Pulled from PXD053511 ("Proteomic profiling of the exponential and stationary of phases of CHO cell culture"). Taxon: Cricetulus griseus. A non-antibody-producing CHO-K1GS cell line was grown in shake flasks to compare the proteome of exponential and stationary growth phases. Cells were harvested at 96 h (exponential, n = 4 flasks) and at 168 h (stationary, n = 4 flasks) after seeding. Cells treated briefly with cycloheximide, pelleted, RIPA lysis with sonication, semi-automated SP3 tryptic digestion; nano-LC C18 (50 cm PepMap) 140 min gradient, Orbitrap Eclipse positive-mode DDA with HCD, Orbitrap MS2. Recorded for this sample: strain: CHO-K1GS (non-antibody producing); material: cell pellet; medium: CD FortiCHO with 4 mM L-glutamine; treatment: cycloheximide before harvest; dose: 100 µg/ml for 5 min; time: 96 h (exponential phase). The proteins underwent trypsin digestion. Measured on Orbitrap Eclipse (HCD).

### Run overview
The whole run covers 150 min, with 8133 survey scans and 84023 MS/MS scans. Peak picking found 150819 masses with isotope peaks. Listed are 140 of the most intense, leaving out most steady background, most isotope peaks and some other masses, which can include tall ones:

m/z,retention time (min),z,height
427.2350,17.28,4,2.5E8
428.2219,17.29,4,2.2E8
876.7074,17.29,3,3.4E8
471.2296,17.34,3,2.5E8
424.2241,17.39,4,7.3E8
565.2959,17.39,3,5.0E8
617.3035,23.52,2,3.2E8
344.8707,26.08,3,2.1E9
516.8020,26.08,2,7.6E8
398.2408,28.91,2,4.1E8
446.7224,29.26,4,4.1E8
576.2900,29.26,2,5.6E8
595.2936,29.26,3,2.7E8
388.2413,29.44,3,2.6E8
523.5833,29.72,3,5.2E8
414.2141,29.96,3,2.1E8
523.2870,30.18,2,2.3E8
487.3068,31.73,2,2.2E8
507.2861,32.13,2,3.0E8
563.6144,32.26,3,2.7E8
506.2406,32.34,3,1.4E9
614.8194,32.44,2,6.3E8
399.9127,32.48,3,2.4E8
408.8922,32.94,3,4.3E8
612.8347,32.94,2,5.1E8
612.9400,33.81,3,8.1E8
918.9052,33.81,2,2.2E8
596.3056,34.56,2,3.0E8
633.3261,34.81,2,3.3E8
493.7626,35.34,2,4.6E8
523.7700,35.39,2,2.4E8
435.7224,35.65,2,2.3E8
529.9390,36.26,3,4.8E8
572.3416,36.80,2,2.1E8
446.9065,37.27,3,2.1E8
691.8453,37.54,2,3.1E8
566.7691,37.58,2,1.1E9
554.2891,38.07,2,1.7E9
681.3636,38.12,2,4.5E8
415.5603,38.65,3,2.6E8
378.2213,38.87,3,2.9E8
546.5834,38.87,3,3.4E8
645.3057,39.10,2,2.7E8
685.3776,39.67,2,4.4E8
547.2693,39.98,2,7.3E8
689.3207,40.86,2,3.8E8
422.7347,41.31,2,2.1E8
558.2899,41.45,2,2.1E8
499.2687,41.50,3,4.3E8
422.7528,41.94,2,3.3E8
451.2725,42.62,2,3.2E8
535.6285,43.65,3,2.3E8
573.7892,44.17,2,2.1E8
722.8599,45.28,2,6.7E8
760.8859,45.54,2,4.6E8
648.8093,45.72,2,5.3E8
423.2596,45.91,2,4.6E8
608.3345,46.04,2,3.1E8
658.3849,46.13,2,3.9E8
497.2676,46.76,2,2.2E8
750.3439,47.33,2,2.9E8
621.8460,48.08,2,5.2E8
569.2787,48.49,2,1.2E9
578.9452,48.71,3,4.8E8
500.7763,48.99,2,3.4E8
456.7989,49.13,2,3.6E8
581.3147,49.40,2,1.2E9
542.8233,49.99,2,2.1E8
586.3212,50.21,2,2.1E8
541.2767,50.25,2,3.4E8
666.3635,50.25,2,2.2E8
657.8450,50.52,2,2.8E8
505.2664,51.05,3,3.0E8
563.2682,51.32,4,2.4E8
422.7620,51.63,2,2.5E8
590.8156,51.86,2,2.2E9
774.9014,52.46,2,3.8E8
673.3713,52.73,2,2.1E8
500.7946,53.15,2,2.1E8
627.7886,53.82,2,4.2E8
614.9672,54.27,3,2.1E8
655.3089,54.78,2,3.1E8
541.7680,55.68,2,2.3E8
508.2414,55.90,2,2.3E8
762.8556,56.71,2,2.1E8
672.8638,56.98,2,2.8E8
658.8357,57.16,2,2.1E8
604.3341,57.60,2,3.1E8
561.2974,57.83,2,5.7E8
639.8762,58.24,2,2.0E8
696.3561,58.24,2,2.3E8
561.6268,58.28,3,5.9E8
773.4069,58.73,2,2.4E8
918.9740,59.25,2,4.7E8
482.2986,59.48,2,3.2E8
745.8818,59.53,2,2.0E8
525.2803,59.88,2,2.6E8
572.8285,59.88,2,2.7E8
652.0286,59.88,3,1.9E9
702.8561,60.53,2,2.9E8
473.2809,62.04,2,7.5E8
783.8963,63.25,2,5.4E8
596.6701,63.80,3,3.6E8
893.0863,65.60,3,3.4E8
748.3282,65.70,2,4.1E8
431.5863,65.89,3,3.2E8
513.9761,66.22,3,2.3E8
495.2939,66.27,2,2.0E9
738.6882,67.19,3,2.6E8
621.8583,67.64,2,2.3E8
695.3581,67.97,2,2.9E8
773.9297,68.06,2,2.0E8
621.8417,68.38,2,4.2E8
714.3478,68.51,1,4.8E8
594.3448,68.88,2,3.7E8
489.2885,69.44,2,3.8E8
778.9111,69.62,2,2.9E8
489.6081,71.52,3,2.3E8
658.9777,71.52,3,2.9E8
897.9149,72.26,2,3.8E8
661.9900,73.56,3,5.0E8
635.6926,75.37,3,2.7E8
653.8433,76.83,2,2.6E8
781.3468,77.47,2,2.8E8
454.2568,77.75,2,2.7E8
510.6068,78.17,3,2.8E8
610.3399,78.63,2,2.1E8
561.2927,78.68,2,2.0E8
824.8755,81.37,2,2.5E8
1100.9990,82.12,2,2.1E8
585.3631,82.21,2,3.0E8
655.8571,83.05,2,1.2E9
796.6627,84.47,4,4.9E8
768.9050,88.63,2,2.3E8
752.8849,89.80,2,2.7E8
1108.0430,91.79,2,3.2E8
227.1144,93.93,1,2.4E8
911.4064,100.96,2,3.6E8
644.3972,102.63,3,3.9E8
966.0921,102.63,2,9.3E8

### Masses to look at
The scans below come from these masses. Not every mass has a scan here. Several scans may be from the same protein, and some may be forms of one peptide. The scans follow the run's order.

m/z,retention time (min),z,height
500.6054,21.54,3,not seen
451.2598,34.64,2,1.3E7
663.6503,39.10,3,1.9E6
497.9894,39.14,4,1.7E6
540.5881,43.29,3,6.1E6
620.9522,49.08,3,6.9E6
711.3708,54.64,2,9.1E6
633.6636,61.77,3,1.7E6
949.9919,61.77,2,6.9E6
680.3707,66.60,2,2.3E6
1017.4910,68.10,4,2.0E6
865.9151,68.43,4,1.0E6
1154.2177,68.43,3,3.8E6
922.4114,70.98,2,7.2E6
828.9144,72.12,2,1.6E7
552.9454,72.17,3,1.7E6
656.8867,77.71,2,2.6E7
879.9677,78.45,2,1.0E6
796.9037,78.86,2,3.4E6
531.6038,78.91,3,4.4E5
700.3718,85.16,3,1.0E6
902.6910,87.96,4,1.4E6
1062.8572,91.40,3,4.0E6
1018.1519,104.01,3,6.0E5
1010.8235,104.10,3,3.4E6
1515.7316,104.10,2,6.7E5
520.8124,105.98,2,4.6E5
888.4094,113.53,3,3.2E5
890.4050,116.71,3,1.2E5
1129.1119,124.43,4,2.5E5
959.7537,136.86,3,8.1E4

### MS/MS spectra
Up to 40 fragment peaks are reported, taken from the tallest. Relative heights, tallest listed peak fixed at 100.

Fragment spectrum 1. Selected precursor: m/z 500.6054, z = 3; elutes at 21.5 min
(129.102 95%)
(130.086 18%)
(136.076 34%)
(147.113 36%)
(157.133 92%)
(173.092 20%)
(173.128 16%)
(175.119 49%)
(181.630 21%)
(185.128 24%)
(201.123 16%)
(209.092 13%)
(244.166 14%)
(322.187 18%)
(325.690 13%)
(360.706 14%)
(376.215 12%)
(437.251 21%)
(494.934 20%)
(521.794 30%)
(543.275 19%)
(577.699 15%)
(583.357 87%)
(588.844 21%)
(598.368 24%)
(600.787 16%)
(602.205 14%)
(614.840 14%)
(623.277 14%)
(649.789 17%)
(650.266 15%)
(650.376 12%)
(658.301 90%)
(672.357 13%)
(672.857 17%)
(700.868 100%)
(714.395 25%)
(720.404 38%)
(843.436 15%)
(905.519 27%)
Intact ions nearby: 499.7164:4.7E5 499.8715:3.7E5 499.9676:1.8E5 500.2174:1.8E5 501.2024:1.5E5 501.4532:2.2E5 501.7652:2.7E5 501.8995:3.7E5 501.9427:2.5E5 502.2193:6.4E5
Explained peaks:
175.119,y1
437.251,y3
720.404,y6
360.706,y6^2
905.519,y8
521.794,y9^2
614.840,y11^2
672.357,y12^2
700.868,y13^2
129.102,a2
494.934,precursor-NH3^3
136.076,imm(Y)
672.857,y12^2 isotope
Candidate: VGDSVHGKPSVVYR (very strong)
From: Protein RER1 (Rer1, G3I1X5)

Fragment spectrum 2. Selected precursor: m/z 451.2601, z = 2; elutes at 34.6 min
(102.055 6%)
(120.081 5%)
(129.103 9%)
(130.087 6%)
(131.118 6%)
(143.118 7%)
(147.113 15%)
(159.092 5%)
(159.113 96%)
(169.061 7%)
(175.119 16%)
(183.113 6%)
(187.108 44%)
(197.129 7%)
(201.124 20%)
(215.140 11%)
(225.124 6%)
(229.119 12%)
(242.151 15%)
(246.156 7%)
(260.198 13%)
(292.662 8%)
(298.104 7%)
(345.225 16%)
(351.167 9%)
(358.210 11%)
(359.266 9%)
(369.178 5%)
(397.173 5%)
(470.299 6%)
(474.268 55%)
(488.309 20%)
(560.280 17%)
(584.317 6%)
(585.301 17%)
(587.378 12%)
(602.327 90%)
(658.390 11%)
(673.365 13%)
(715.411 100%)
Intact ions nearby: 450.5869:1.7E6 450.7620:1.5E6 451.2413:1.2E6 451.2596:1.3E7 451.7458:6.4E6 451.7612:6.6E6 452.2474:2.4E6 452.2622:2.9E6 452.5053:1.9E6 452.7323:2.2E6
Explained peaks:
175.119,y1
246.156,y2
345.225,y3
474.268,y4
602.327,y5
715.411,y6
358.210,y6^2
187.108,b2
584.317,y5-H2O
585.301,y5-NH3
292.662,y5-H2O^2
159.113,a2
201.124,int. EV-CO
229.119,int. EV
242.151,int. IQ
102.055,imm(E)
Candidate: SVIQEVAR (very strong)
From: Protein disulfide-isomerase TMX3 (Tmx3, A0A8C2MSL5)

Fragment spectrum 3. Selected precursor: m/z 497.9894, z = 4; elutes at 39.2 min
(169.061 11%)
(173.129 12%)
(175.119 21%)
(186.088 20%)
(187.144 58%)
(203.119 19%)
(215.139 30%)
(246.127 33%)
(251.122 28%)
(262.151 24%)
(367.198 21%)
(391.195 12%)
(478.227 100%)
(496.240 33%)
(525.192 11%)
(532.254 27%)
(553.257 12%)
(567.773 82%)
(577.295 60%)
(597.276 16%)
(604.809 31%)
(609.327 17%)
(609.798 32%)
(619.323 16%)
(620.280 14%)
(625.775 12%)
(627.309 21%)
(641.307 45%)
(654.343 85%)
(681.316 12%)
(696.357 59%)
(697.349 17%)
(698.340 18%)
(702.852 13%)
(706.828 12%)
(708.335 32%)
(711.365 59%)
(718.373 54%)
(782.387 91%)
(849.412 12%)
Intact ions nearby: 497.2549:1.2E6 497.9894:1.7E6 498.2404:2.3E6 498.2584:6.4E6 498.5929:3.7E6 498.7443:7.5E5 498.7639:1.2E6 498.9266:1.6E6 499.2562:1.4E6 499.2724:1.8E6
Explained peaks:
175.119,y1
262.151,y2
391.195,y3
478.227,y4
577.295,y5
708.335,y6
532.254,b9^2
567.773,b10^2
641.307,b11^2
706.828,b12^2
Candidate: KC[Carbamidomethyl]TPPHVENAFMVSESR (very strong)
From: Complement component receptor 1-like protein (Cr1l, A0A9J7G080)

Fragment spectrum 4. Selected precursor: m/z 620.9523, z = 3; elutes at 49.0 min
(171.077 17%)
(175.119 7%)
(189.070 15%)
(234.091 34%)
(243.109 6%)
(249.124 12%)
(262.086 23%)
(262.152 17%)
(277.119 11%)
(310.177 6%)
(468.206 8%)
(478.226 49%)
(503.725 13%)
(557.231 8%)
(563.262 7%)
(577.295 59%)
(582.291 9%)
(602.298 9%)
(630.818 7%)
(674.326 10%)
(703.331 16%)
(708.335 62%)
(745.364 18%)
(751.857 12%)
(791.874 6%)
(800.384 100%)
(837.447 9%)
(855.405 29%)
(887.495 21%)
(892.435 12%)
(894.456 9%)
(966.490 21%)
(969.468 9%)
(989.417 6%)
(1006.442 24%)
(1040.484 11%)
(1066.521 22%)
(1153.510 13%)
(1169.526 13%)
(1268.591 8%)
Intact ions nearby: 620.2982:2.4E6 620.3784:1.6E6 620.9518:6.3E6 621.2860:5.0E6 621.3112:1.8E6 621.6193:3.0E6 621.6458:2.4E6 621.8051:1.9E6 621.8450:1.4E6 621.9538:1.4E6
Against scan 3, this peptide measures about 128.09 Da lighter. Recurring here: that scan's y1, y2, y4, y5 and y6. Moved by the same mass, divided by the ion's charge: that scan's b9^2 to 468.206 (b8^2 here), b10^2 to 503.725 (b9^2 here).
Explained peaks:
175.119,y1
262.152,y2
478.226,y4
577.295,y5
708.335,y6
855.405,y7
1040.484,y9
1169.526,y10
1268.591,y11
703.331,y12^2
751.857,y13^2
800.384,y14^2
262.086,b2
468.206,b8^2
1006.442,b9
503.725,b9^2
1153.510,b10
791.874,y14-NH3^2
989.417,b9-NH3
234.091,a2
674.326,int. PPHVEN
Candidate: C[Carbamidomethyl]TPPHVENAFMVSESR (very strong)
From: Complement component receptor 1-like protein (Cr1l, A0A9J7G080)

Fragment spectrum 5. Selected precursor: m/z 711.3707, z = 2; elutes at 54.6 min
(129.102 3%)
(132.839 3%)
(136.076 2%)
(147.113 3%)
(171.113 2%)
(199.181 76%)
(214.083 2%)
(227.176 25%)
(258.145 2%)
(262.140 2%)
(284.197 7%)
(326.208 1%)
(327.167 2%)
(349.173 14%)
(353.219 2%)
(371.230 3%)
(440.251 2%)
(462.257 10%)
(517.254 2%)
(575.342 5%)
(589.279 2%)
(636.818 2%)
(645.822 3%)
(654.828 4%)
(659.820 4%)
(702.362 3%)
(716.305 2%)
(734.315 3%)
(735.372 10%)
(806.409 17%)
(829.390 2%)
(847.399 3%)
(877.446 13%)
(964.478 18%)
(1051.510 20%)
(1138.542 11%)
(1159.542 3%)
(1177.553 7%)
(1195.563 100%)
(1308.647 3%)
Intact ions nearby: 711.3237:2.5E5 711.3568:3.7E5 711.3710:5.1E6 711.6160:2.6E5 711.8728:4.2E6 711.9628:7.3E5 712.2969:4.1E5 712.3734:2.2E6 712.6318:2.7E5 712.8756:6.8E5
Explained peaks:
147.113,y1
262.140,y2
349.173,y3
462.257,y4
575.342,y5
735.372,y6
806.409,y7
877.446,y8
964.478,y9
1051.510,y10
1138.542,y11
1195.563,y12
1308.647,y13
654.828,y13^2
227.176,b2
284.197,b3
371.230,b4
847.399,b9
129.102,y1-H2O
517.254,y10-H2O^2
1177.553,y12-H2O
589.279,y12-H2O^2
645.822,y13-H2O^2
353.219,b4-H2O
440.251,b5-H2O
829.390,b9-H2O
199.181,a2
702.362,precursor-H2O^2
171.113,int. IG
258.145,int. IGS
Candidate: LIGSSSAAC[Carbamidomethyl]IISDK (very strong)
From: Complement component receptor 1-like protein (Cr1l, A0A9J7G080)

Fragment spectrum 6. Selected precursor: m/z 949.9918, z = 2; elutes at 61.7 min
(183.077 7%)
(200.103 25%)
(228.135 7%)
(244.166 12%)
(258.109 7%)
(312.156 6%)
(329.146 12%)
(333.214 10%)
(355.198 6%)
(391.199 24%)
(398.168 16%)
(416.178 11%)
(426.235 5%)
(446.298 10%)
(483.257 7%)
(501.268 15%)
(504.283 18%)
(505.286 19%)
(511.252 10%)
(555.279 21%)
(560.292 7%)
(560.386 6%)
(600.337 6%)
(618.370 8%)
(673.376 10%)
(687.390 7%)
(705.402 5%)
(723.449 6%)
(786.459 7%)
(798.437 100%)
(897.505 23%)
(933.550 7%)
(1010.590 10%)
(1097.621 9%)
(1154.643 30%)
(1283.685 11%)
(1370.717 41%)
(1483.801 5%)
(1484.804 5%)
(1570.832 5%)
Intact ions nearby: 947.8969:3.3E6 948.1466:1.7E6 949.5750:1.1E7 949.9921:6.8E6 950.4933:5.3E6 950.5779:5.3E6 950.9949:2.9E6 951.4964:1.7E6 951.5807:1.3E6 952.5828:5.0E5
Explained peaks:
244.166,y2
501.268,y4
600.337,y5
798.437,y7
897.505,y8
1010.590,y9
1097.621,y10
1154.643,y11
1283.685,y12
1370.717,y13
1483.801,y14
1570.832,y15
200.103,b2
329.146,b3
416.178,b4
355.198,y3-H2O
483.257,y4-H2O
183.077,b2-NH3
398.168,b4-H2O
511.252,b5-H2O
228.135,int. VQ
258.109,int. QE
426.235,int. PTVQ
555.279,int. PTVQE
1484.804,y14 isotope
Candidate: AQESISEGSLVPTVQEPK (very strong)
From: Protein disulfide-isomerase TMX3 (Tmx3, A0A8C2MSL5)

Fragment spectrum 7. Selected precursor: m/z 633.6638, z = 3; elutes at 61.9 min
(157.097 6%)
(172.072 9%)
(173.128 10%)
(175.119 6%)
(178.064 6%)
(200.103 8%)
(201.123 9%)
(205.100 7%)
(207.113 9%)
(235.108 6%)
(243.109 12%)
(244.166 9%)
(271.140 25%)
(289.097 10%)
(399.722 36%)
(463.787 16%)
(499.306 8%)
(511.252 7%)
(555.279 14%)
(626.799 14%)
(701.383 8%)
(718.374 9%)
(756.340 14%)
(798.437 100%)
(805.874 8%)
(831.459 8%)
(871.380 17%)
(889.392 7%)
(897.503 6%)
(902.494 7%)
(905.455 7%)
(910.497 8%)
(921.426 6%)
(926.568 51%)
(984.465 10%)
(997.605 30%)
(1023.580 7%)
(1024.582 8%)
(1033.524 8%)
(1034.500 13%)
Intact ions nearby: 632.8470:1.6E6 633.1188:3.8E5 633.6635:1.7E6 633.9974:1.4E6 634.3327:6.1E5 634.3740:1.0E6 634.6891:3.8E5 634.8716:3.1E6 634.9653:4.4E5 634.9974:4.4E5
Same neutral mass as scan 6, at another charge and at about the same time. The peaks in common include scan 6's b2, y2, y7 and y8.
Explained peaks:
244.166,y2
701.383,y6
798.437,y7
399.722,y7^2
897.503,y8
200.103,b2
889.392,b9
511.252,b5-H2O
871.380,b9-H2O
984.465,b10-H2O
555.279,int. PTVQE
Candidate: AQESISEGSLVPTVQEPK (strong)
From: Protein disulfide-isomerase TMX3 (Tmx3, A0A8C2MSL5)

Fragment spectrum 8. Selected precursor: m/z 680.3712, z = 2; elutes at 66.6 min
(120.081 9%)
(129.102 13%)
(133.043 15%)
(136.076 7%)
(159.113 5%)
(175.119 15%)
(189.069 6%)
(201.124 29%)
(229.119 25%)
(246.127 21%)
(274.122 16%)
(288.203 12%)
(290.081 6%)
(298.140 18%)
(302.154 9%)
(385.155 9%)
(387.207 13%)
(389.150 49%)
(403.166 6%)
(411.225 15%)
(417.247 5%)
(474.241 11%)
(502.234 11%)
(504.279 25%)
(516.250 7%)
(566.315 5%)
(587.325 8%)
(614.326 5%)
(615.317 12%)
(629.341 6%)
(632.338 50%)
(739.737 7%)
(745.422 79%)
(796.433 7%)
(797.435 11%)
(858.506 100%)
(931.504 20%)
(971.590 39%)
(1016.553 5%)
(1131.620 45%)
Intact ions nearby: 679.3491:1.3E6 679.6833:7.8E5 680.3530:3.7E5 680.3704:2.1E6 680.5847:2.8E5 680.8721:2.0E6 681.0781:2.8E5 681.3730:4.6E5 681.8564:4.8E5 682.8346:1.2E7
Explained peaks:
175.119,y1
288.203,y2
417.247,y3
504.279,y4
632.338,y5
745.422,y6
858.506,y7
971.590,y8
1131.620,y9
566.315,y9^2
229.119,b2
389.150,b3
502.234,b4
615.317,b5
614.326,y5-H2O
201.124,a2
474.241,a4
587.325,a5
246.127,int. C[Carbamidomethyl]I-CO
274.122,int. C[Carbamidomethyl]I
290.081,int. EC[Carbamidomethyl]
385.155,int. EC[Carbamidomethyl]I-H2O
387.207,int. C[Carbamidomethyl]IL
403.166,int. EC[Carbamidomethyl]I
516.250,int. EC[Carbamidomethyl]IL
133.043,imm(C(cam))
Candidate: VEC[Carbamidomethyl]ILLQSEIR (very strong)
From: Complement component receptor 1-like protein (Cr1l, A0A9J7G080)

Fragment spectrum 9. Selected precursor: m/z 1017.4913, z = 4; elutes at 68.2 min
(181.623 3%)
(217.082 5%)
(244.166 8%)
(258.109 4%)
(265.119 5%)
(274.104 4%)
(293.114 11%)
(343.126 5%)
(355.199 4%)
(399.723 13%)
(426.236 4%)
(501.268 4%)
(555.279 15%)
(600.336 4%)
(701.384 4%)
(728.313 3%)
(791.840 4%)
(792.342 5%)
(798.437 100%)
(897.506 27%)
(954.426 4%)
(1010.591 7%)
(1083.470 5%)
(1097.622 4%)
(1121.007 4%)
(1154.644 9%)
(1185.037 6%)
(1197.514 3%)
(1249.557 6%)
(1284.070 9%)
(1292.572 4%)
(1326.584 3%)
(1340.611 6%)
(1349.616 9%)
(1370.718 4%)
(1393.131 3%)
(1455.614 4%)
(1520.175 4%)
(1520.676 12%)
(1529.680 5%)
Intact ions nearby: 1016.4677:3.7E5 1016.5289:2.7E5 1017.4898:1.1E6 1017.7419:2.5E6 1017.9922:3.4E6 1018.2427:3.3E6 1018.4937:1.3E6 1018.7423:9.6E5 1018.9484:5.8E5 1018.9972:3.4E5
Relative to scan 7, the neutral mass is about 2167.97 Da heavier. Shared peaks include that scan's y2, y6, y7, y7^2 and y8.
Explained peaks:
244.166,y2
501.268,y4
600.336,y5
701.384,y6
798.437,y7
399.723,y7^2
897.506,y8
1010.591,y9
1097.622,y10
1154.644,y11
1370.718,y13
293.114,b2
954.426,b8
1083.470,b9
1197.514,b10
791.840,b13^2
1292.572,b22^2
355.199,y3-H2O
1284.070,b22-NH3^2
1340.611,b23-NH3^2
1520.175,b27-H2O^2
1520.676,b27-NH3^2
265.119,a2
217.082,int. SE
258.109,int. QE
274.104,int. SEG
426.236,int. PTVQ
555.279,int. PTVQE
792.342,b13^2 isotope
Candidate: YEVSKSEMENQEQIEESKAQESISEGSLVPTVQEPK (strong)
From: Protein disulfide-isomerase TMX3 (Tmx3, A0A8C2MSL5)

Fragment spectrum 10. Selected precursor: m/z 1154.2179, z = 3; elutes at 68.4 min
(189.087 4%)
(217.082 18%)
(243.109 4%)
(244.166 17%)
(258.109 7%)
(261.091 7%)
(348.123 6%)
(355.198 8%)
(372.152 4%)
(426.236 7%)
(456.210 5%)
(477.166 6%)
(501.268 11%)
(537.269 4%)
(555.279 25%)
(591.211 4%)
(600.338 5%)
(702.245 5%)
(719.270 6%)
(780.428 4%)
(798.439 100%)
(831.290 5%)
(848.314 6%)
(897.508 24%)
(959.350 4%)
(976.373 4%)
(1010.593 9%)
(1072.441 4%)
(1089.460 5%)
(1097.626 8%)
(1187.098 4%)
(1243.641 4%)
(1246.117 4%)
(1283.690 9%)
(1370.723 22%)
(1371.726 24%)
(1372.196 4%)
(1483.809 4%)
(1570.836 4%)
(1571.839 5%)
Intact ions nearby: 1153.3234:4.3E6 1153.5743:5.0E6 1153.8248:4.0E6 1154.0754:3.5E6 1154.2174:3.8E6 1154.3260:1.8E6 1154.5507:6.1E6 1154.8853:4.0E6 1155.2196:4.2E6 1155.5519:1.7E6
Compared with scan 9, the neutral mass is about 606.30 Da lighter. The peaks in common include scan 9's y2, y4, y5, y7, y8, y9, y10 and y13. Shifted by that mass: that scan's b8 to 348.123 (b3 here), b9 to 477.166 (b4 here), b10 to 591.211 (b5 here).
Explained peaks:
244.166,y2
501.268,y4
600.338,y5
798.439,y7
897.508,y8
1010.593,y9
1097.626,y10
1283.690,y12
1370.723,y13
1483.809,y14
1570.836,y15
217.082,b2
348.123,b3
477.166,b4
591.211,b5
719.270,b6
848.314,b7
976.373,b8
1089.460,b9
355.198,y3-H2O
780.428,y7-H2O
702.245,b6-NH3
831.290,b7-NH3
959.350,b8-NH3
189.087,a2
243.109,int. NQ
258.109,int. QE
261.091,int. EM
372.152,int. ENQ
426.236,int. PTVQ
555.279,int. PTVQE
1371.726,y13 isotope
1571.839,y15 isotope
Candidate: SEMENQEQIEESKAQESISEGSLVPTVQEPK (very strong)
From: Protein disulfide-isomerase TMX3 (Tmx3, A0A8C2MSL5)

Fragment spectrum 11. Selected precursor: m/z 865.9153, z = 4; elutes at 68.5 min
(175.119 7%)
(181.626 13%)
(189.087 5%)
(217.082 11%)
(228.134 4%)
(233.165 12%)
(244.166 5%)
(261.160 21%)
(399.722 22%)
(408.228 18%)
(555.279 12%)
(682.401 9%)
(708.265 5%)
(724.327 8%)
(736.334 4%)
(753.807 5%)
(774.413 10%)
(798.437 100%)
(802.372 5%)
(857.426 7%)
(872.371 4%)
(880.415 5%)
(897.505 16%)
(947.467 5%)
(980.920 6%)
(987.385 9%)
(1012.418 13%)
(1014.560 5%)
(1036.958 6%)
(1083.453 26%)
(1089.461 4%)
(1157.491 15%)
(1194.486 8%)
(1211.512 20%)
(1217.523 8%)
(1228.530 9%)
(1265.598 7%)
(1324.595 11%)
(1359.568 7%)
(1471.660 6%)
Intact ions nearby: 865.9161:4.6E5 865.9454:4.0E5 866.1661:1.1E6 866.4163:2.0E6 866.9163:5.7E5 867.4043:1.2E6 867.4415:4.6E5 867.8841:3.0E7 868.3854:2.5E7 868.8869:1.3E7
Same neutral mass as scan 10, in a different charge state and at about the same time. Recurring here: scan 10's b2, b9, y2, y7 and y8.
Explained peaks:
244.166,y2
798.437,y7
399.722,y7^2
897.505,y8
217.082,b2
1089.461,b9
1036.958,b18-H2O^2
1217.523,b22-NH3^2
189.087,a2
228.134,int. VQ
555.279,int. PTVQE
Candidate: SEMENQEQIEESKAQESISEGSLVPTVQEPK (weak)
From: Protein disulfide-isomerase TMX3 (Tmx3, A0A8C2MSL5), if the peptide is right

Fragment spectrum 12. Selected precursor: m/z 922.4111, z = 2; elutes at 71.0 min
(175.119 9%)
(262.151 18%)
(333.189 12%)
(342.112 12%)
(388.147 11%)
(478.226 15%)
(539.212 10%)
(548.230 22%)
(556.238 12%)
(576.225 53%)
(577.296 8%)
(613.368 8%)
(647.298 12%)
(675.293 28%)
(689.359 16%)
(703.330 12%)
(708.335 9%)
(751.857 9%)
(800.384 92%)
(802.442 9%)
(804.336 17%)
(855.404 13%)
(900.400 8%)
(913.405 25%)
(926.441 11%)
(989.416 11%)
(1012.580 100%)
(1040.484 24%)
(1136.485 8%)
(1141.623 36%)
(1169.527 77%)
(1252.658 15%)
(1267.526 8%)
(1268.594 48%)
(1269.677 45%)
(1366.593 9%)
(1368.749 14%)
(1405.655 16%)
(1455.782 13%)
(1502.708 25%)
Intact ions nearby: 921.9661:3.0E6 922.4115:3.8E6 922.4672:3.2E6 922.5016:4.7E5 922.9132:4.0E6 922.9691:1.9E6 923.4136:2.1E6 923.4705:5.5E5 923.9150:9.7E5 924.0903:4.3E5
Against scan 4, this peptide measures about 17.03 Da lighter. Shared peaks include that scan's y6, y7, y9, y10, y11, y12^2, y13^2 and y14^2. Moved by the same mass: that scan's b9 to 989.416, b10 to 1136.485.
Explained peaks:
175.119,y1
262.151,y2
478.226,y4
577.296,y5
708.335,y6
855.404,y7
926.441,y8
1040.484,y9
1169.527,y10
1268.594,y11
1405.655,y12
703.330,y12^2
1502.708,y13
751.857,y13^2
800.384,y14^2
342.112,b3
576.225,b5
675.293,b6
804.336,b7
989.416,b9
1136.485,b10
1267.526,b11
1366.593,b12
548.230,a5
647.298,a6
913.405,precursor-H2O^2
Candidate: C[Pyro-carbamidomethyl]TPPHVENAFMVSESR (moderate)
From: Complement component receptor 1-like protein (Cr1l, A0A9J7G080), if the peptide is right

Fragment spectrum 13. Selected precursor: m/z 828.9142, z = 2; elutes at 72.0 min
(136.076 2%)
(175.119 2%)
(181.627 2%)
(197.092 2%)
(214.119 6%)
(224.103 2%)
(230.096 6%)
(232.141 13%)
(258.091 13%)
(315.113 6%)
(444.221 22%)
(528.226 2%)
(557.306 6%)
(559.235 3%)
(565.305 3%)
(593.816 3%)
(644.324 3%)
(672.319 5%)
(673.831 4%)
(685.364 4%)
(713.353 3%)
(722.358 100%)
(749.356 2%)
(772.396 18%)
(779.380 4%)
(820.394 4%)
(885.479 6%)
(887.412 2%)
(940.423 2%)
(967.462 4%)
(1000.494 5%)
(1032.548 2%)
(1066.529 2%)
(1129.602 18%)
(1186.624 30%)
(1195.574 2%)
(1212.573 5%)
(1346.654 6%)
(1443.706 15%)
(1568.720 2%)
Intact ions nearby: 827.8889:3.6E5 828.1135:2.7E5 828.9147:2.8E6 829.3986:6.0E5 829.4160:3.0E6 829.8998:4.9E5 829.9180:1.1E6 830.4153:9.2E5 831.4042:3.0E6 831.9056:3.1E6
Explained peaks:
175.119,y1
232.141,y2
444.221,y4
557.306,y5
685.364,y6
772.396,y7
885.479,y8
1032.548,y9
1129.602,y10
565.305,y10^2
1186.624,y11
593.816,y11^2
1346.654,y12
673.831,y12^2
1443.706,y13
722.358,y13^2
779.380,y14^2
214.119,b2
528.226,b5
713.353,y13-H2O^2
197.092,b2-NH3
820.394,precursor-NH3^2
230.096,int. PC[Carbamidomethyl]-CO
258.091,int. PC[Carbamidomethyl]
315.113,int. PC[Carbamidomethyl]G
559.235,int. PC[Carbamidomethyl]GPF
672.319,int. PC[Carbamidomethyl]GPFL
Candidate: VNPC[Carbamidomethyl]GPFLSQLPDGR (very strong)
From: Complement component receptor 1-like protein (Cr1l, A0A9J7G080)
Probably co-isolated: YDALEVFAGSGTSGQR (2+, m/z 829.40): y8 749.356, y10 967.462, y11 1066.529, y12 1195.574

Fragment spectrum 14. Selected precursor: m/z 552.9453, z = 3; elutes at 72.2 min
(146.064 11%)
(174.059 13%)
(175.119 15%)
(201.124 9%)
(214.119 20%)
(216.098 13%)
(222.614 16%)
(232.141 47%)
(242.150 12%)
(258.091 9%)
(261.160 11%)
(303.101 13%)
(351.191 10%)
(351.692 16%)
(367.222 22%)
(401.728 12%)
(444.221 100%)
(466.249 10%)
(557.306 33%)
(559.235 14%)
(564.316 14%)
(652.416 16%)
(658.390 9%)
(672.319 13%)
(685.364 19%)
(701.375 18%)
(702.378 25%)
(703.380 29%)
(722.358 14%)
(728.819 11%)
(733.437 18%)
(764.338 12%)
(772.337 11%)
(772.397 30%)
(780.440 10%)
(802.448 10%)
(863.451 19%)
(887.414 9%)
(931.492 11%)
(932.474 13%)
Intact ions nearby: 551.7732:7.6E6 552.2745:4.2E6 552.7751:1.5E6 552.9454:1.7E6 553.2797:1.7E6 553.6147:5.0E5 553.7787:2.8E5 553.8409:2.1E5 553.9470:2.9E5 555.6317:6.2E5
Same neutral mass as scan 13, at another charge and at about the same time. Shared peaks include that scan's b2, y1, y2, y4, y5, y6, y7 and y13^2.
Explained peaks:
175.119,y1
232.141,y2
444.221,y4
222.614,y4^2
557.306,y5
685.364,y6
772.397,y7
722.358,y13^2
214.119,b2
201.124,int. LS
216.098,int. SQ
242.150,int. QL
258.091,int. PC[Carbamidomethyl]
261.160,int. FL
559.235,int. PC[Carbamidomethyl]GPF
672.319,int. PC[Carbamidomethyl]GPFL
Candidate: VNPC[Carbamidomethyl]GPFLSQLPDGR (very strong)
From: Complement component receptor 1-like protein (Cr1l, A0A9J7G080)

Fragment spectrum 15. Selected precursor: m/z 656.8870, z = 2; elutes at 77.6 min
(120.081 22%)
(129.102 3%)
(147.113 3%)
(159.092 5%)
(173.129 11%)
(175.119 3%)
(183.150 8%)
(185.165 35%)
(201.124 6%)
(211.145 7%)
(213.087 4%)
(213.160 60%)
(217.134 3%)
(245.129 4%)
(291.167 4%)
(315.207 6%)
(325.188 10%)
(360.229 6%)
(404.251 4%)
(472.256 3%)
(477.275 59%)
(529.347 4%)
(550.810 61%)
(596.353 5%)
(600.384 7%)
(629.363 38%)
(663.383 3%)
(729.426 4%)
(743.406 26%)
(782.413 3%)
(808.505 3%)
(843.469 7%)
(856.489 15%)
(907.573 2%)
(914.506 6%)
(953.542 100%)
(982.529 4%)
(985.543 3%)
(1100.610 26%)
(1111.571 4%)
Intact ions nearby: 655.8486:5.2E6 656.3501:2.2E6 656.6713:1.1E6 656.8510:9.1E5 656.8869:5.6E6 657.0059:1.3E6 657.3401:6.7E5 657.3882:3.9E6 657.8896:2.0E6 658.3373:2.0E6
Explained peaks:
147.113,y1
291.167,y3
404.251,y4
629.363,y6
743.406,y7
856.489,y8
953.542,y9
477.275,y9^2
1100.610,y10
550.810,y10^2
213.160,b2
360.229,b3
129.102,y1-H2O
185.165,a2
183.150,int. PL-CO
211.145,int. PL
217.134,int. FP-CO
245.129,int. FP
325.188,int. PLN
472.256,int. FPLN
663.383,int. PLNPQL
120.081,imm(F)
Candidate: VLFPLNPQLGSK (very strong)
From: Complement component receptor 1-like protein (Cr1l, A0A9J7G080)

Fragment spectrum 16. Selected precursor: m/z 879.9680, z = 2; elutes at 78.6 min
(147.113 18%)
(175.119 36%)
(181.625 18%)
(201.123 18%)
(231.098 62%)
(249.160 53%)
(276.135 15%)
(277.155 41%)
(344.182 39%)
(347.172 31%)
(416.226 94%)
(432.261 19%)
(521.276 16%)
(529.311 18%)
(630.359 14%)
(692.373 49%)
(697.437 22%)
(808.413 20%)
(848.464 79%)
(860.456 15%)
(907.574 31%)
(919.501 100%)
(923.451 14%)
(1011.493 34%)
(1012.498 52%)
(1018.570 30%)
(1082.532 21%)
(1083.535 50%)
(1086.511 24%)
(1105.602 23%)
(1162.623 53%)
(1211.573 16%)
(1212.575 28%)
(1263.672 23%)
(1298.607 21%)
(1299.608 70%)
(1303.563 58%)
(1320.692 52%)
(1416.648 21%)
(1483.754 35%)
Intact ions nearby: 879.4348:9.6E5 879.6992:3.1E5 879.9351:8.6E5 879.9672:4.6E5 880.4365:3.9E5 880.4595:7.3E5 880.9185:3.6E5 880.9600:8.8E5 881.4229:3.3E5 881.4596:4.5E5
Explained peaks:
697.437,b7
907.574,b9
Candidate: VSGALIRPLPSQQMFD (weak)
From: Protein disulfide-isomerase TMX3 (Tmx3, A0A8C2MSL5), if the peptide is right

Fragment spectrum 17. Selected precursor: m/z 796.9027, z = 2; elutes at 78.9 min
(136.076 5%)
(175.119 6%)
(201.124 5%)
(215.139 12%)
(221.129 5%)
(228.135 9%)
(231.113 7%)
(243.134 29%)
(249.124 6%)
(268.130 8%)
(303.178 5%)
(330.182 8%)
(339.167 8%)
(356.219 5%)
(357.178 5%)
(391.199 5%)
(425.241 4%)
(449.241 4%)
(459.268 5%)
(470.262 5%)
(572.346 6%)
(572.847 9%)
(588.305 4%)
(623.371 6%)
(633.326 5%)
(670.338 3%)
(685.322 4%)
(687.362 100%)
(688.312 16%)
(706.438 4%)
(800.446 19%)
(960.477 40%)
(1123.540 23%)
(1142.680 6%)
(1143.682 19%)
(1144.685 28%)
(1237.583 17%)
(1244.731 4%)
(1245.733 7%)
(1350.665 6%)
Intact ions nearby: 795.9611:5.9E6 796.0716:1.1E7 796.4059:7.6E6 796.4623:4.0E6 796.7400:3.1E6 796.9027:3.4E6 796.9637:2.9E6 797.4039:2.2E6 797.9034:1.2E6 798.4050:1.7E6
Explained peaks:
175.119,y1
303.178,y2
459.268,y4
687.362,y6
800.446,y7
960.477,y8
1123.540,y9
1237.583,y10
1350.665,y11
243.134,b2
356.219,b3
470.262,b4
633.326,b5
670.338,y6-NH3
215.139,a2
228.135,int. LN
339.167,int. ELN-H2O
357.178,int. ELN
391.199,int. LNY
136.076,imm(Y)
Candidate: LELNYC[Carbamidomethyl]IPMGVQR (very strong)
From: Sorting and assembly machinery component 50 homolog (Samm50, A0A9J7JBV5)

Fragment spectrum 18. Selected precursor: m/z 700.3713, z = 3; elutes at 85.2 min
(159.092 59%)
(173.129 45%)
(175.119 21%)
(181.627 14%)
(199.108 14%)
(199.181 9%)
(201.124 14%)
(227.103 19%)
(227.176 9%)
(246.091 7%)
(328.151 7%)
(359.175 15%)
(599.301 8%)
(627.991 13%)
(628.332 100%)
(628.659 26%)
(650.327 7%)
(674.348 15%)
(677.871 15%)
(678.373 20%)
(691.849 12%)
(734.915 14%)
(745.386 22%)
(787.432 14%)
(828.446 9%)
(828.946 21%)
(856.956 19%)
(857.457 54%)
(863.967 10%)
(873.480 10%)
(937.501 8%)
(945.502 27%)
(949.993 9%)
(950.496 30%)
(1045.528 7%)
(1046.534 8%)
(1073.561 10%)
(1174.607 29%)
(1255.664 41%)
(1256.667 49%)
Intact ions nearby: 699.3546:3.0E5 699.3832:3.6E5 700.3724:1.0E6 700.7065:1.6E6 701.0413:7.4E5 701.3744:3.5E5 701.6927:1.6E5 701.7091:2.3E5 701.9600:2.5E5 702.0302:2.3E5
Explained peaks:
175.119,y1
745.386,y7
873.480,y8
1045.528,y10
1255.664,y12
628.332,y12^2
828.446,y16^2
856.956,y17^2
949.993,y18^2
201.124,b2
173.129,a2
246.091,int. GGM
359.175,int. GGML
159.092,imm(W)
1046.534,y10 isotope
1256.667,y12 isotope
Candidate: SLWGGMLVPIGDKPSSIADR (strong)
From: Sorting and assembly machinery component 50 homolog (Samm50, A0A9J7JBV5)

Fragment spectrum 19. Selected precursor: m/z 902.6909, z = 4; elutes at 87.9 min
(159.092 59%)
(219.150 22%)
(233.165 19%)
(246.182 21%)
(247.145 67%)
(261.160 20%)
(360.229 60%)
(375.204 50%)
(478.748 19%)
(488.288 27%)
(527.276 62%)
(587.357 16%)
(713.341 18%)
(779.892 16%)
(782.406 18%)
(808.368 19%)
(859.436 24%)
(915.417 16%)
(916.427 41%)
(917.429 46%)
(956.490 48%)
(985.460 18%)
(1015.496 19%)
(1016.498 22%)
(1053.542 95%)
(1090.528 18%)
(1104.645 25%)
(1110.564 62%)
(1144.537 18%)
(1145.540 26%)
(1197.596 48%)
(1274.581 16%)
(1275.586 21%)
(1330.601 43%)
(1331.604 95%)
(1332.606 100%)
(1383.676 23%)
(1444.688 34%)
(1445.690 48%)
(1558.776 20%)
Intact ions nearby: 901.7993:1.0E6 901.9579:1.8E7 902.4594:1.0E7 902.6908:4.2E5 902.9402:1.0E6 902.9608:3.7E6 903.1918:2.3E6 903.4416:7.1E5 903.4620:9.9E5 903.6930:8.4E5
Explained peaks:
246.182,y2
859.436,y7
956.490,y8
478.748,y8^2
1053.542,y9
527.276,y9^2
1110.564,y10
1197.596,y11
1383.676,y12
261.160,b2
375.204,b3
488.288,b4
587.357,b5
985.460,b18^2
233.165,a2
159.092,imm(W)
Candidate: LFNLVGEPSIHC[Carbamidomethyl]TSNDGQVGVWSGPPPQC[Carbamidomethyl]IDVK (strong)
From: Complement component receptor 1-like protein (Cr1l, A0A9J7G080)

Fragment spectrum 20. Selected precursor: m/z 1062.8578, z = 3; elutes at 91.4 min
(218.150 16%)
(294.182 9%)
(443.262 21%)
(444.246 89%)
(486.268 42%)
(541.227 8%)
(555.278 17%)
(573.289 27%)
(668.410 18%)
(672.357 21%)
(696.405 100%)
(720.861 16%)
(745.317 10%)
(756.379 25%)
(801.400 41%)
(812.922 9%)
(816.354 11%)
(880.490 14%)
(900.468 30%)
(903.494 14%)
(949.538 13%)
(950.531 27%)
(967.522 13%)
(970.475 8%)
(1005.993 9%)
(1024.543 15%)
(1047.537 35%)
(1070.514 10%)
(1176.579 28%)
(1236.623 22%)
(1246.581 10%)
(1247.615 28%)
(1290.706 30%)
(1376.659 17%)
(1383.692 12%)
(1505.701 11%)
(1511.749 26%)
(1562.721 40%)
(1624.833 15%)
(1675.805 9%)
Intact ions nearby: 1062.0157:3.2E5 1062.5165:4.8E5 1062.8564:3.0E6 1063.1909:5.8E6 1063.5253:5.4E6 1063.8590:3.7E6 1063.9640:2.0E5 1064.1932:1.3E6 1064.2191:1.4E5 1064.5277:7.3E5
Explained peaks:
218.150,y2
444.246,y4
573.289,y5
672.357,y6
801.400,y7
900.468,y8
1047.537,y9
1176.579,y10
1247.615,y11
1376.659,y12
1505.701,y13
1562.721,y14
1675.805,y15
486.268,b4
696.405,b6
880.490,b8
967.522,b9
1024.543,b10
1236.623,b12
1383.692,b13
720.861,b14^2
1511.749,b15
756.379,b15^2
1624.833,b16
812.922,b16^2
970.475,b19^2
1005.993,b20^2
1070.514,b21^2
555.278,y5-H2O
668.410,a6
541.227,int. PSSGPD
Candidate: RSLEPLPSSGPDFGALGEEAEFVEVEPEAK (very strong)
From: Sorting and assembly machinery component 50 homolog (Samm50, A0A9J7JBV5)

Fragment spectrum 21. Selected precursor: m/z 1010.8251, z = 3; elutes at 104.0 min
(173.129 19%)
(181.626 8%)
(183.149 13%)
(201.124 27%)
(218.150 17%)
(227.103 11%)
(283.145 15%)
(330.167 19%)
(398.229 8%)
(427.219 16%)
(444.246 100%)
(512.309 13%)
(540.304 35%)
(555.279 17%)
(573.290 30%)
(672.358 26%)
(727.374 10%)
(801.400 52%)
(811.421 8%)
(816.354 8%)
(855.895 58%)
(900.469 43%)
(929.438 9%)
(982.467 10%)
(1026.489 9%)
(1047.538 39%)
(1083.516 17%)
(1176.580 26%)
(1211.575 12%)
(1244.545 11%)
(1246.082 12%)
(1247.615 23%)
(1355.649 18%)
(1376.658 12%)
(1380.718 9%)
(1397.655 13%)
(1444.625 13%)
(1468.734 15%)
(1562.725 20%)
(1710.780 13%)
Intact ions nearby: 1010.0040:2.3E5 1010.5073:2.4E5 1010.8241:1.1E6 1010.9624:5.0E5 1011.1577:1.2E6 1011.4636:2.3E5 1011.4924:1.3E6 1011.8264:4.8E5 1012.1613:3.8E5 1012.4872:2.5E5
Compared with scan 20, this peptide measures about 156.10 Da lighter. Recurring here: that scan's y6, y7, y8, y9, y10, y11, y12 and y14. Shifted by that mass: that scan's b4 to 330.167 (b3 here), b6 to 540.304 (b5 here), b9 to 811.421 (b8 here), b15 to 1355.649 (b14 here), b16 to 1468.734 (b15 here).
Explained peaks:
218.150,y2
444.246,y4
573.290,y5
672.358,y6
801.400,y7
900.469,y8
1047.538,y9
1176.580,y10
1247.615,y11
1376.658,y12
1562.725,y14
1246.082,y24^2
201.124,b2
330.167,b3
427.219,b4
540.304,b5
811.421,b8
1355.649,b14
1468.734,b15
555.279,y5-H2O
173.129,a2
512.309,a5
227.103,int. EP
Candidate: SLEPLPSSGPDFGALGEEAEFVEVEPEAK (very strong)
From: Sorting and assembly machinery component 50 homolog (Samm50, A0A9J7JBV5)
Probably co-isolated: FYPSEWQTFMDSLQNK (2+, m/z 1010.96): y8 982.467, y9 1083.516, y10 1211.575, y11 1397.655, y14 1710.780

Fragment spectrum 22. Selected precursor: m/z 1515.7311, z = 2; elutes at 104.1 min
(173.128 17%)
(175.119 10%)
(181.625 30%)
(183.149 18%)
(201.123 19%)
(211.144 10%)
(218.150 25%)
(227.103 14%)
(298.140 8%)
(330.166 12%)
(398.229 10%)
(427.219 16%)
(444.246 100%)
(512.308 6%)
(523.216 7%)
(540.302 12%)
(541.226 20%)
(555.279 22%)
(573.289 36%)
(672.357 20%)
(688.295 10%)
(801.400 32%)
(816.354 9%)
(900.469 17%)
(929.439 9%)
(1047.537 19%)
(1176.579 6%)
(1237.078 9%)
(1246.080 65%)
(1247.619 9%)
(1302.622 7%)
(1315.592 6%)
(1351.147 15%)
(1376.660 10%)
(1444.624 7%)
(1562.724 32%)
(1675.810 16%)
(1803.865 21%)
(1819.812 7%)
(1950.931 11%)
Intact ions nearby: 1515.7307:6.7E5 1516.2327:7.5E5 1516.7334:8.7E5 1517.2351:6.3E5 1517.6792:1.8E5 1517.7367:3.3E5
The same neutral mass as scan 21, at another charge and at about the same time. The peaks in common include that scan's y7, y8, y9, y10, y11, y12, y14 and y24^2.
Explained peaks:
218.150,y2
444.246,y4
573.289,y5
672.357,y6
801.400,y7
900.469,y8
1047.537,y9
1176.579,y10
1247.619,y11
1376.660,y12
1562.724,y14
1675.810,y15
1803.865,y17
1950.931,y18
1246.080,y24^2
1302.622,y25^2
1351.147,y26^2
201.123,b2
330.166,b3
427.219,b4
540.302,b5
555.279,y5-H2O
1237.078,y24-H2O^2
173.128,a2
512.308,a5
183.149,int. PL-CO
211.144,int. PL
227.103,int. EP
298.140,int. PEA
541.226,int. PSSGPD
Candidate: SLEPLPSSGPDFGALGEEAEFVEVEPEAK (very strong)
From: Sorting and assembly machinery component 50 homolog (Samm50, A0A9J7JBV5)

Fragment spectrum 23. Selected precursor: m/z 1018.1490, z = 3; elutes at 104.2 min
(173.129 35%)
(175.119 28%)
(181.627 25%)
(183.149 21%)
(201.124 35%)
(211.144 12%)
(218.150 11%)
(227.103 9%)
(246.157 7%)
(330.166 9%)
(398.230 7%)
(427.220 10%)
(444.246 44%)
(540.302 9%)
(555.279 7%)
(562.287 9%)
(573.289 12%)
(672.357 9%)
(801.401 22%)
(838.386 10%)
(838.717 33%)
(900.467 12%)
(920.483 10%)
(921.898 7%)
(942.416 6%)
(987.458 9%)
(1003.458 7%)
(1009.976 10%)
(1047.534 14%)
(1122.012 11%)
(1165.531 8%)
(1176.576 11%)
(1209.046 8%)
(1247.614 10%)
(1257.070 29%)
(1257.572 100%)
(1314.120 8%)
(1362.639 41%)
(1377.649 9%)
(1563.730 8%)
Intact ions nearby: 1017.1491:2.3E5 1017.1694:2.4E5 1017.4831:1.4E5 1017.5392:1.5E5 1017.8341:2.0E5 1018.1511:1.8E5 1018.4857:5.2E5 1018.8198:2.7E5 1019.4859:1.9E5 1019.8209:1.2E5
Relative to scan 21, this peptide measures about 21.97 Da heavier. Shared peaks include scan 21's y4, y5, y6, y7, y8, y9, y10 and y11. Moved by the same mass, divided by the ion's charge: scan 21's y24^2 to 1257.070.
Explained peaks:
218.150,y2
444.246,y4
573.289,y5
672.357,y6
801.401,y7
900.467,y8
1047.534,y9
1176.576,y10
1247.614,y11
1257.070,y24^2
201.124,b2
330.166,b3
427.220,b4
540.302,b5
555.279,y5-H2O
173.129,a2
183.149,int. PL-CO
211.144,int. PL
227.103,int. EP
Candidate: SLEPLPSSGPDFGALGEEAEFVEVEPEAK with a sodium ion in place of a proton (+21.982 Da); the site is not settled (strong)
From: Sorting and assembly machinery component 50 homolog (Samm50, A0A9J7JBV5)

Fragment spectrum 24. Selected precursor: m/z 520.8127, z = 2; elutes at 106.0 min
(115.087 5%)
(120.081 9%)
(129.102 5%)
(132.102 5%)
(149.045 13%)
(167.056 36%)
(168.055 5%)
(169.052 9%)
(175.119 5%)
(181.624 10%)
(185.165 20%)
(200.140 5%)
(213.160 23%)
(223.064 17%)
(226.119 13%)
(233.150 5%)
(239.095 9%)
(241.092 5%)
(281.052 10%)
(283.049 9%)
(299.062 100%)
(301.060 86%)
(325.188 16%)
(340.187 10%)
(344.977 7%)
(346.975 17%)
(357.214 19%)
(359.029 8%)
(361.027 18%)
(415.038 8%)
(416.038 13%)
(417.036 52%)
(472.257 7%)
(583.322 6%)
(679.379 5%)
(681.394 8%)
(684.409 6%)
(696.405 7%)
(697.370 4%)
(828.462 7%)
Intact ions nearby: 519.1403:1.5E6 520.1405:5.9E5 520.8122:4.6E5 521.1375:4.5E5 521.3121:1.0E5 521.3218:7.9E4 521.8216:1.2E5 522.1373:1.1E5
Compared with scan 15, the neutral mass is about 272.15 Da lighter. Recurring here: scan 15's b2. Shifted by that mass: scan 15's y4 to 132.102 (y1 here), y6 to 357.214 (y3 here), y9 to 681.394 (y6 here), y10 to 828.462 (y7 here).
Explained peaks:
132.102,y1
357.214,y3
681.394,y6
828.462,y7
213.160,b2
684.409,b6
340.187,y3-NH3
185.165,a2
120.081,imm(F)
Candidate: VLFPLNPQL (very strong)
From: Complement component receptor 1-like protein (Cr1l, A0A9J7G080)

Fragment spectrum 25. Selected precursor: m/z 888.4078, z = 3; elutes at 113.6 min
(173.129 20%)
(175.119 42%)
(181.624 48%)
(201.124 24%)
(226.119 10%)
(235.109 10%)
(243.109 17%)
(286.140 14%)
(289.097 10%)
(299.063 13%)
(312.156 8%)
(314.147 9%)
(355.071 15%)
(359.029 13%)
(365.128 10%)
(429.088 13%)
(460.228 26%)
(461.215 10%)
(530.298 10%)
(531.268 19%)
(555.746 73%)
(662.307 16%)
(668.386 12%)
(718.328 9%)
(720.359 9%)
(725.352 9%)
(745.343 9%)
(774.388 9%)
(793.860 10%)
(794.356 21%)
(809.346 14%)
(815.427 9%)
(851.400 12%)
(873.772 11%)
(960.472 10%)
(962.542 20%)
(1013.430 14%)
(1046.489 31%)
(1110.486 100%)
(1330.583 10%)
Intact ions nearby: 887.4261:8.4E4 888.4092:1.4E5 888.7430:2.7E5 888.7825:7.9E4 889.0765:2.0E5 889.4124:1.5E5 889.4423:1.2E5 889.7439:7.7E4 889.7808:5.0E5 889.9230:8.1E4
Explained peaks:
175.119,y1
460.228,y4
531.268,y5
662.307,y6
809.346,y7
1013.430,y9
1110.486,y10
555.746,y10^2
201.124,b2
720.359,b7
745.343,y7-CH4SO
1046.489,y10-CH4SO
530.298,b5-H2O
815.427,b8-H2O
173.129,a2
226.119,int. QP
235.109,int. FS
243.109,int. AGN
286.140,int. LGD
289.097,int. C[Carbamidomethyl]Q
365.128,int. FGC[Carbamidomethyl]
Candidate: SLFSLGDIVEFGC[Carbamidomethyl]QPGFM[Oxidation]MAGNNR (strong)
From: Complement component receptor 1-like protein (Cr1l, A0A9J7G080)

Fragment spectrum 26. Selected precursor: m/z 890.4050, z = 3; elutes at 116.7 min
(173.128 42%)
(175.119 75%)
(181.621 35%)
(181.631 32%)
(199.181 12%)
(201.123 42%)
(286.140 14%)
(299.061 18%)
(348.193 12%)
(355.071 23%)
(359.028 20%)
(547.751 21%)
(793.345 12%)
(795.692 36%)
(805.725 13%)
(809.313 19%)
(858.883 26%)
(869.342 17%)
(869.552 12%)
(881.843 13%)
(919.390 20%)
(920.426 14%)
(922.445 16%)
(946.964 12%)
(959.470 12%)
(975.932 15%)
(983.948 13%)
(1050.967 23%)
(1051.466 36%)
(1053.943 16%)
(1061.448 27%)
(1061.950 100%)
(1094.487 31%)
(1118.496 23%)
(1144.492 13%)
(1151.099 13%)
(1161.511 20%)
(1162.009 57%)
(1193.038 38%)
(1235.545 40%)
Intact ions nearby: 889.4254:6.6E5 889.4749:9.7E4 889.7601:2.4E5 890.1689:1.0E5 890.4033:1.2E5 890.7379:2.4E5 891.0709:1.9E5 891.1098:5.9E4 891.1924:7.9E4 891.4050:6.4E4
Explained peaks:
175.119,y1
793.345,y7
1094.487,y10
547.751,y10^2
869.342,y15^2
1061.448,y19^2
1161.511,y21^2
201.123,b2
348.193,b3
173.128,a2
286.140,int. LGD
Candidate: SLFSLGDIVEFGC[Carbamidomethyl]QPGFMMAGNNR and a sodium ion in place of a proton (+21.982 Da), position not fixed by the fragments (weak)
From: Complement component receptor 1-like protein (Cr1l, A0A9J7G080), if the peptide is right

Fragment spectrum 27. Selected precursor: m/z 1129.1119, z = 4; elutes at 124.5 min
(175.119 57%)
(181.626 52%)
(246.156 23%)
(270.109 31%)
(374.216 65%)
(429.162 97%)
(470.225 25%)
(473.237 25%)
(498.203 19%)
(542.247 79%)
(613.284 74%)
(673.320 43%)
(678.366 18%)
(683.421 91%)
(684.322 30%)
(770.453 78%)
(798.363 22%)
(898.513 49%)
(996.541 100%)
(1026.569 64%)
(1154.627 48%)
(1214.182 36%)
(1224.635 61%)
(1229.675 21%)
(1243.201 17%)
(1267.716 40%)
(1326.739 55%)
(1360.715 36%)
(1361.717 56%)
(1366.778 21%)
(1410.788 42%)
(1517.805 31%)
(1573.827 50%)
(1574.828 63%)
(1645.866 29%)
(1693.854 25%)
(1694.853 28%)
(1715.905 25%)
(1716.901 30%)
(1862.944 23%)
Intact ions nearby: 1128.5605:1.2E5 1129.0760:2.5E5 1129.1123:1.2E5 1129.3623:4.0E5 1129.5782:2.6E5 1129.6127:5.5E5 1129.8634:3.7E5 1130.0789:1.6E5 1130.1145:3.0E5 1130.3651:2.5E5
Explained peaks: -
Candidate: no confident match

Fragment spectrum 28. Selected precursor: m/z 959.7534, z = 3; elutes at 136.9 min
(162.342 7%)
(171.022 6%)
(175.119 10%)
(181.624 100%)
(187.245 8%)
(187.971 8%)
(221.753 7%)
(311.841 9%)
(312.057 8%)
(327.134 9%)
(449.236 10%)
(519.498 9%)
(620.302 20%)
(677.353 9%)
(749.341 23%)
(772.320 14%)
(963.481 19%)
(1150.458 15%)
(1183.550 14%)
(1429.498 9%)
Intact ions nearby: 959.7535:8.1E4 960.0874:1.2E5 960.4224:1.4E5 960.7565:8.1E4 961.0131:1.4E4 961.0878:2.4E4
Explained peaks:
449.236,y4
620.302,y6
749.341,y7
963.481,y9
1183.550,y11
327.134,b2
Candidate: YYYEDTLTLEC[Carbamidomethyl]QDGYTLEGNSQSK (strong)
From: Complement component receptor 1-like protein (Cr1l, A0A9J7G080)

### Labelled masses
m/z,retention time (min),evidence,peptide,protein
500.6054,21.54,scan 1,VGDSVHGKPSVVYR,Rer1
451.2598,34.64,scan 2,SVIQEVAR,Tmx3
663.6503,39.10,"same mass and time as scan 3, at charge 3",KC[Carbamidomethyl]TPPHVENAFMVSESR,Cr1l
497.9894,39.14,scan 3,KC[Carbamidomethyl]TPPHVENAFMVSESR,Cr1l
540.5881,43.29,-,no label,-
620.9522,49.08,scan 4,C[Carbamidomethyl]TPPHVENAFMVSESR,Cr1l
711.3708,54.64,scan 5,LIGSSSAAC[Carbamidomethyl]IISDK,Cr1l
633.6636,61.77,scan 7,AQESISEGSLVPTVQEPK,Tmx3
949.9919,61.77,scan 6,AQESISEGSLVPTVQEPK,Tmx3
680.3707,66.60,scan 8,VEC[Carbamidomethyl]ILLQSEIR,Cr1l
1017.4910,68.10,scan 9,YEVSKSEMENQEQIEESKAQESISEGSLVPTVQEPK,Tmx3
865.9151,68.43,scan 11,SEMENQEQIEESKAQESISEGSLVPTVQEPK (uncertain),"Tmx3, if the peptide is right"
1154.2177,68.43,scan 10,SEMENQEQIEESKAQESISEGSLVPTVQEPK,Tmx3
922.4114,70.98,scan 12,C[Pyro-carbamidomethyl]TPPHVENAFMVSESR (uncertain),"Cr1l, if the peptide is right"
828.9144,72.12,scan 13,VNPC[Carbamidomethyl]GPFLSQLPDGR,Cr1l
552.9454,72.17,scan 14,VNPC[Carbamidomethyl]GPFLSQLPDGR,Cr1l
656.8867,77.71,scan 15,VLFPLNPQLGSK,Cr1l
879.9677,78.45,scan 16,VSGALIRPLPSQQMFD (only a guess),"Tmx3, if the peptide is right"
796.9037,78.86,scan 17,LELNYC[Carbamidomethyl]IPMGVQR,Samm50
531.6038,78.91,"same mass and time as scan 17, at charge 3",LELNYC[Carbamidomethyl]IPMGVQR,Samm50
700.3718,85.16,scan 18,SLWGGMLVPIGDKPSSIADR,Samm50
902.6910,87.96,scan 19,LFNLVGEPSIHC[Carbamidomethyl]TSNDGQVGVWSGPPPQC[Carbamidomethyl]IDVK,Cr1l
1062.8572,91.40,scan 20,RSLEPLPSSGPDFGALGEEAEFVEVEPEAK,Samm50
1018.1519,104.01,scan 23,"SLEPLPSSGPDFGALGEEAEFVEVEPEAK and a sodium ion in place of a proton (+21.982 Da), position not fixed by the fragments",Samm50
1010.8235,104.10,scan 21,SLEPLPSSGPDFGALGEEAEFVEVEPEAK,Samm50
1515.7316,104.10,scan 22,SLEPLPSSGPDFGALGEEAEFVEVEPEAK,Samm50
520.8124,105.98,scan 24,VLFPLNPQL,Cr1l
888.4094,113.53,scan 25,SLFSLGDIVEFGC[Carbamidomethyl]QPGFM[Oxidation]MAGNNR,Cr1l
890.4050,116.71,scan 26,SLFSLGDIVEFGC[Carbamidomethyl]QPGFMMAGNNR with a sodium ion in place of a proton (+21.982 Da) (unlocalised) (only a guess),"Cr1l, if the peptide is right"
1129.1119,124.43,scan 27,no label,-
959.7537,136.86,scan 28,YYYEDTLTLEC[Carbamidomethyl]QDGYTLEGNSQSK,Cr1l

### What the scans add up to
- Scans 2, 6, 7, 9 and 10: 4 peptides of Protein disulfide-isomerase TMX3 (Tmx3, A0A8C2MSL5). These scans cover residues 275-282 and 417-452 of its 460 residues. Scans 11 and 16 may belong here too.
- Scans 3, 4, 5, 8, 13, 14, 15, 19, 24, 25 and 28: 10 peptides of Complement component receptor 1-like protein (Cr1l, A0A9J7G080). These scans cover residues 137-150, 203-276, 295-321, 359-369 and 377-400 of its 491 residues. Scans 12 and 26 may belong here too.
- Scans 17, 18, 20, 21, 22 and 23: 4 peptides of Sorting and assembly machinery component 50 homolog (Samm50, A0A9J7JBV5). These scans cover residues 7-36, 317-336 and 440-452 of its 469 residues.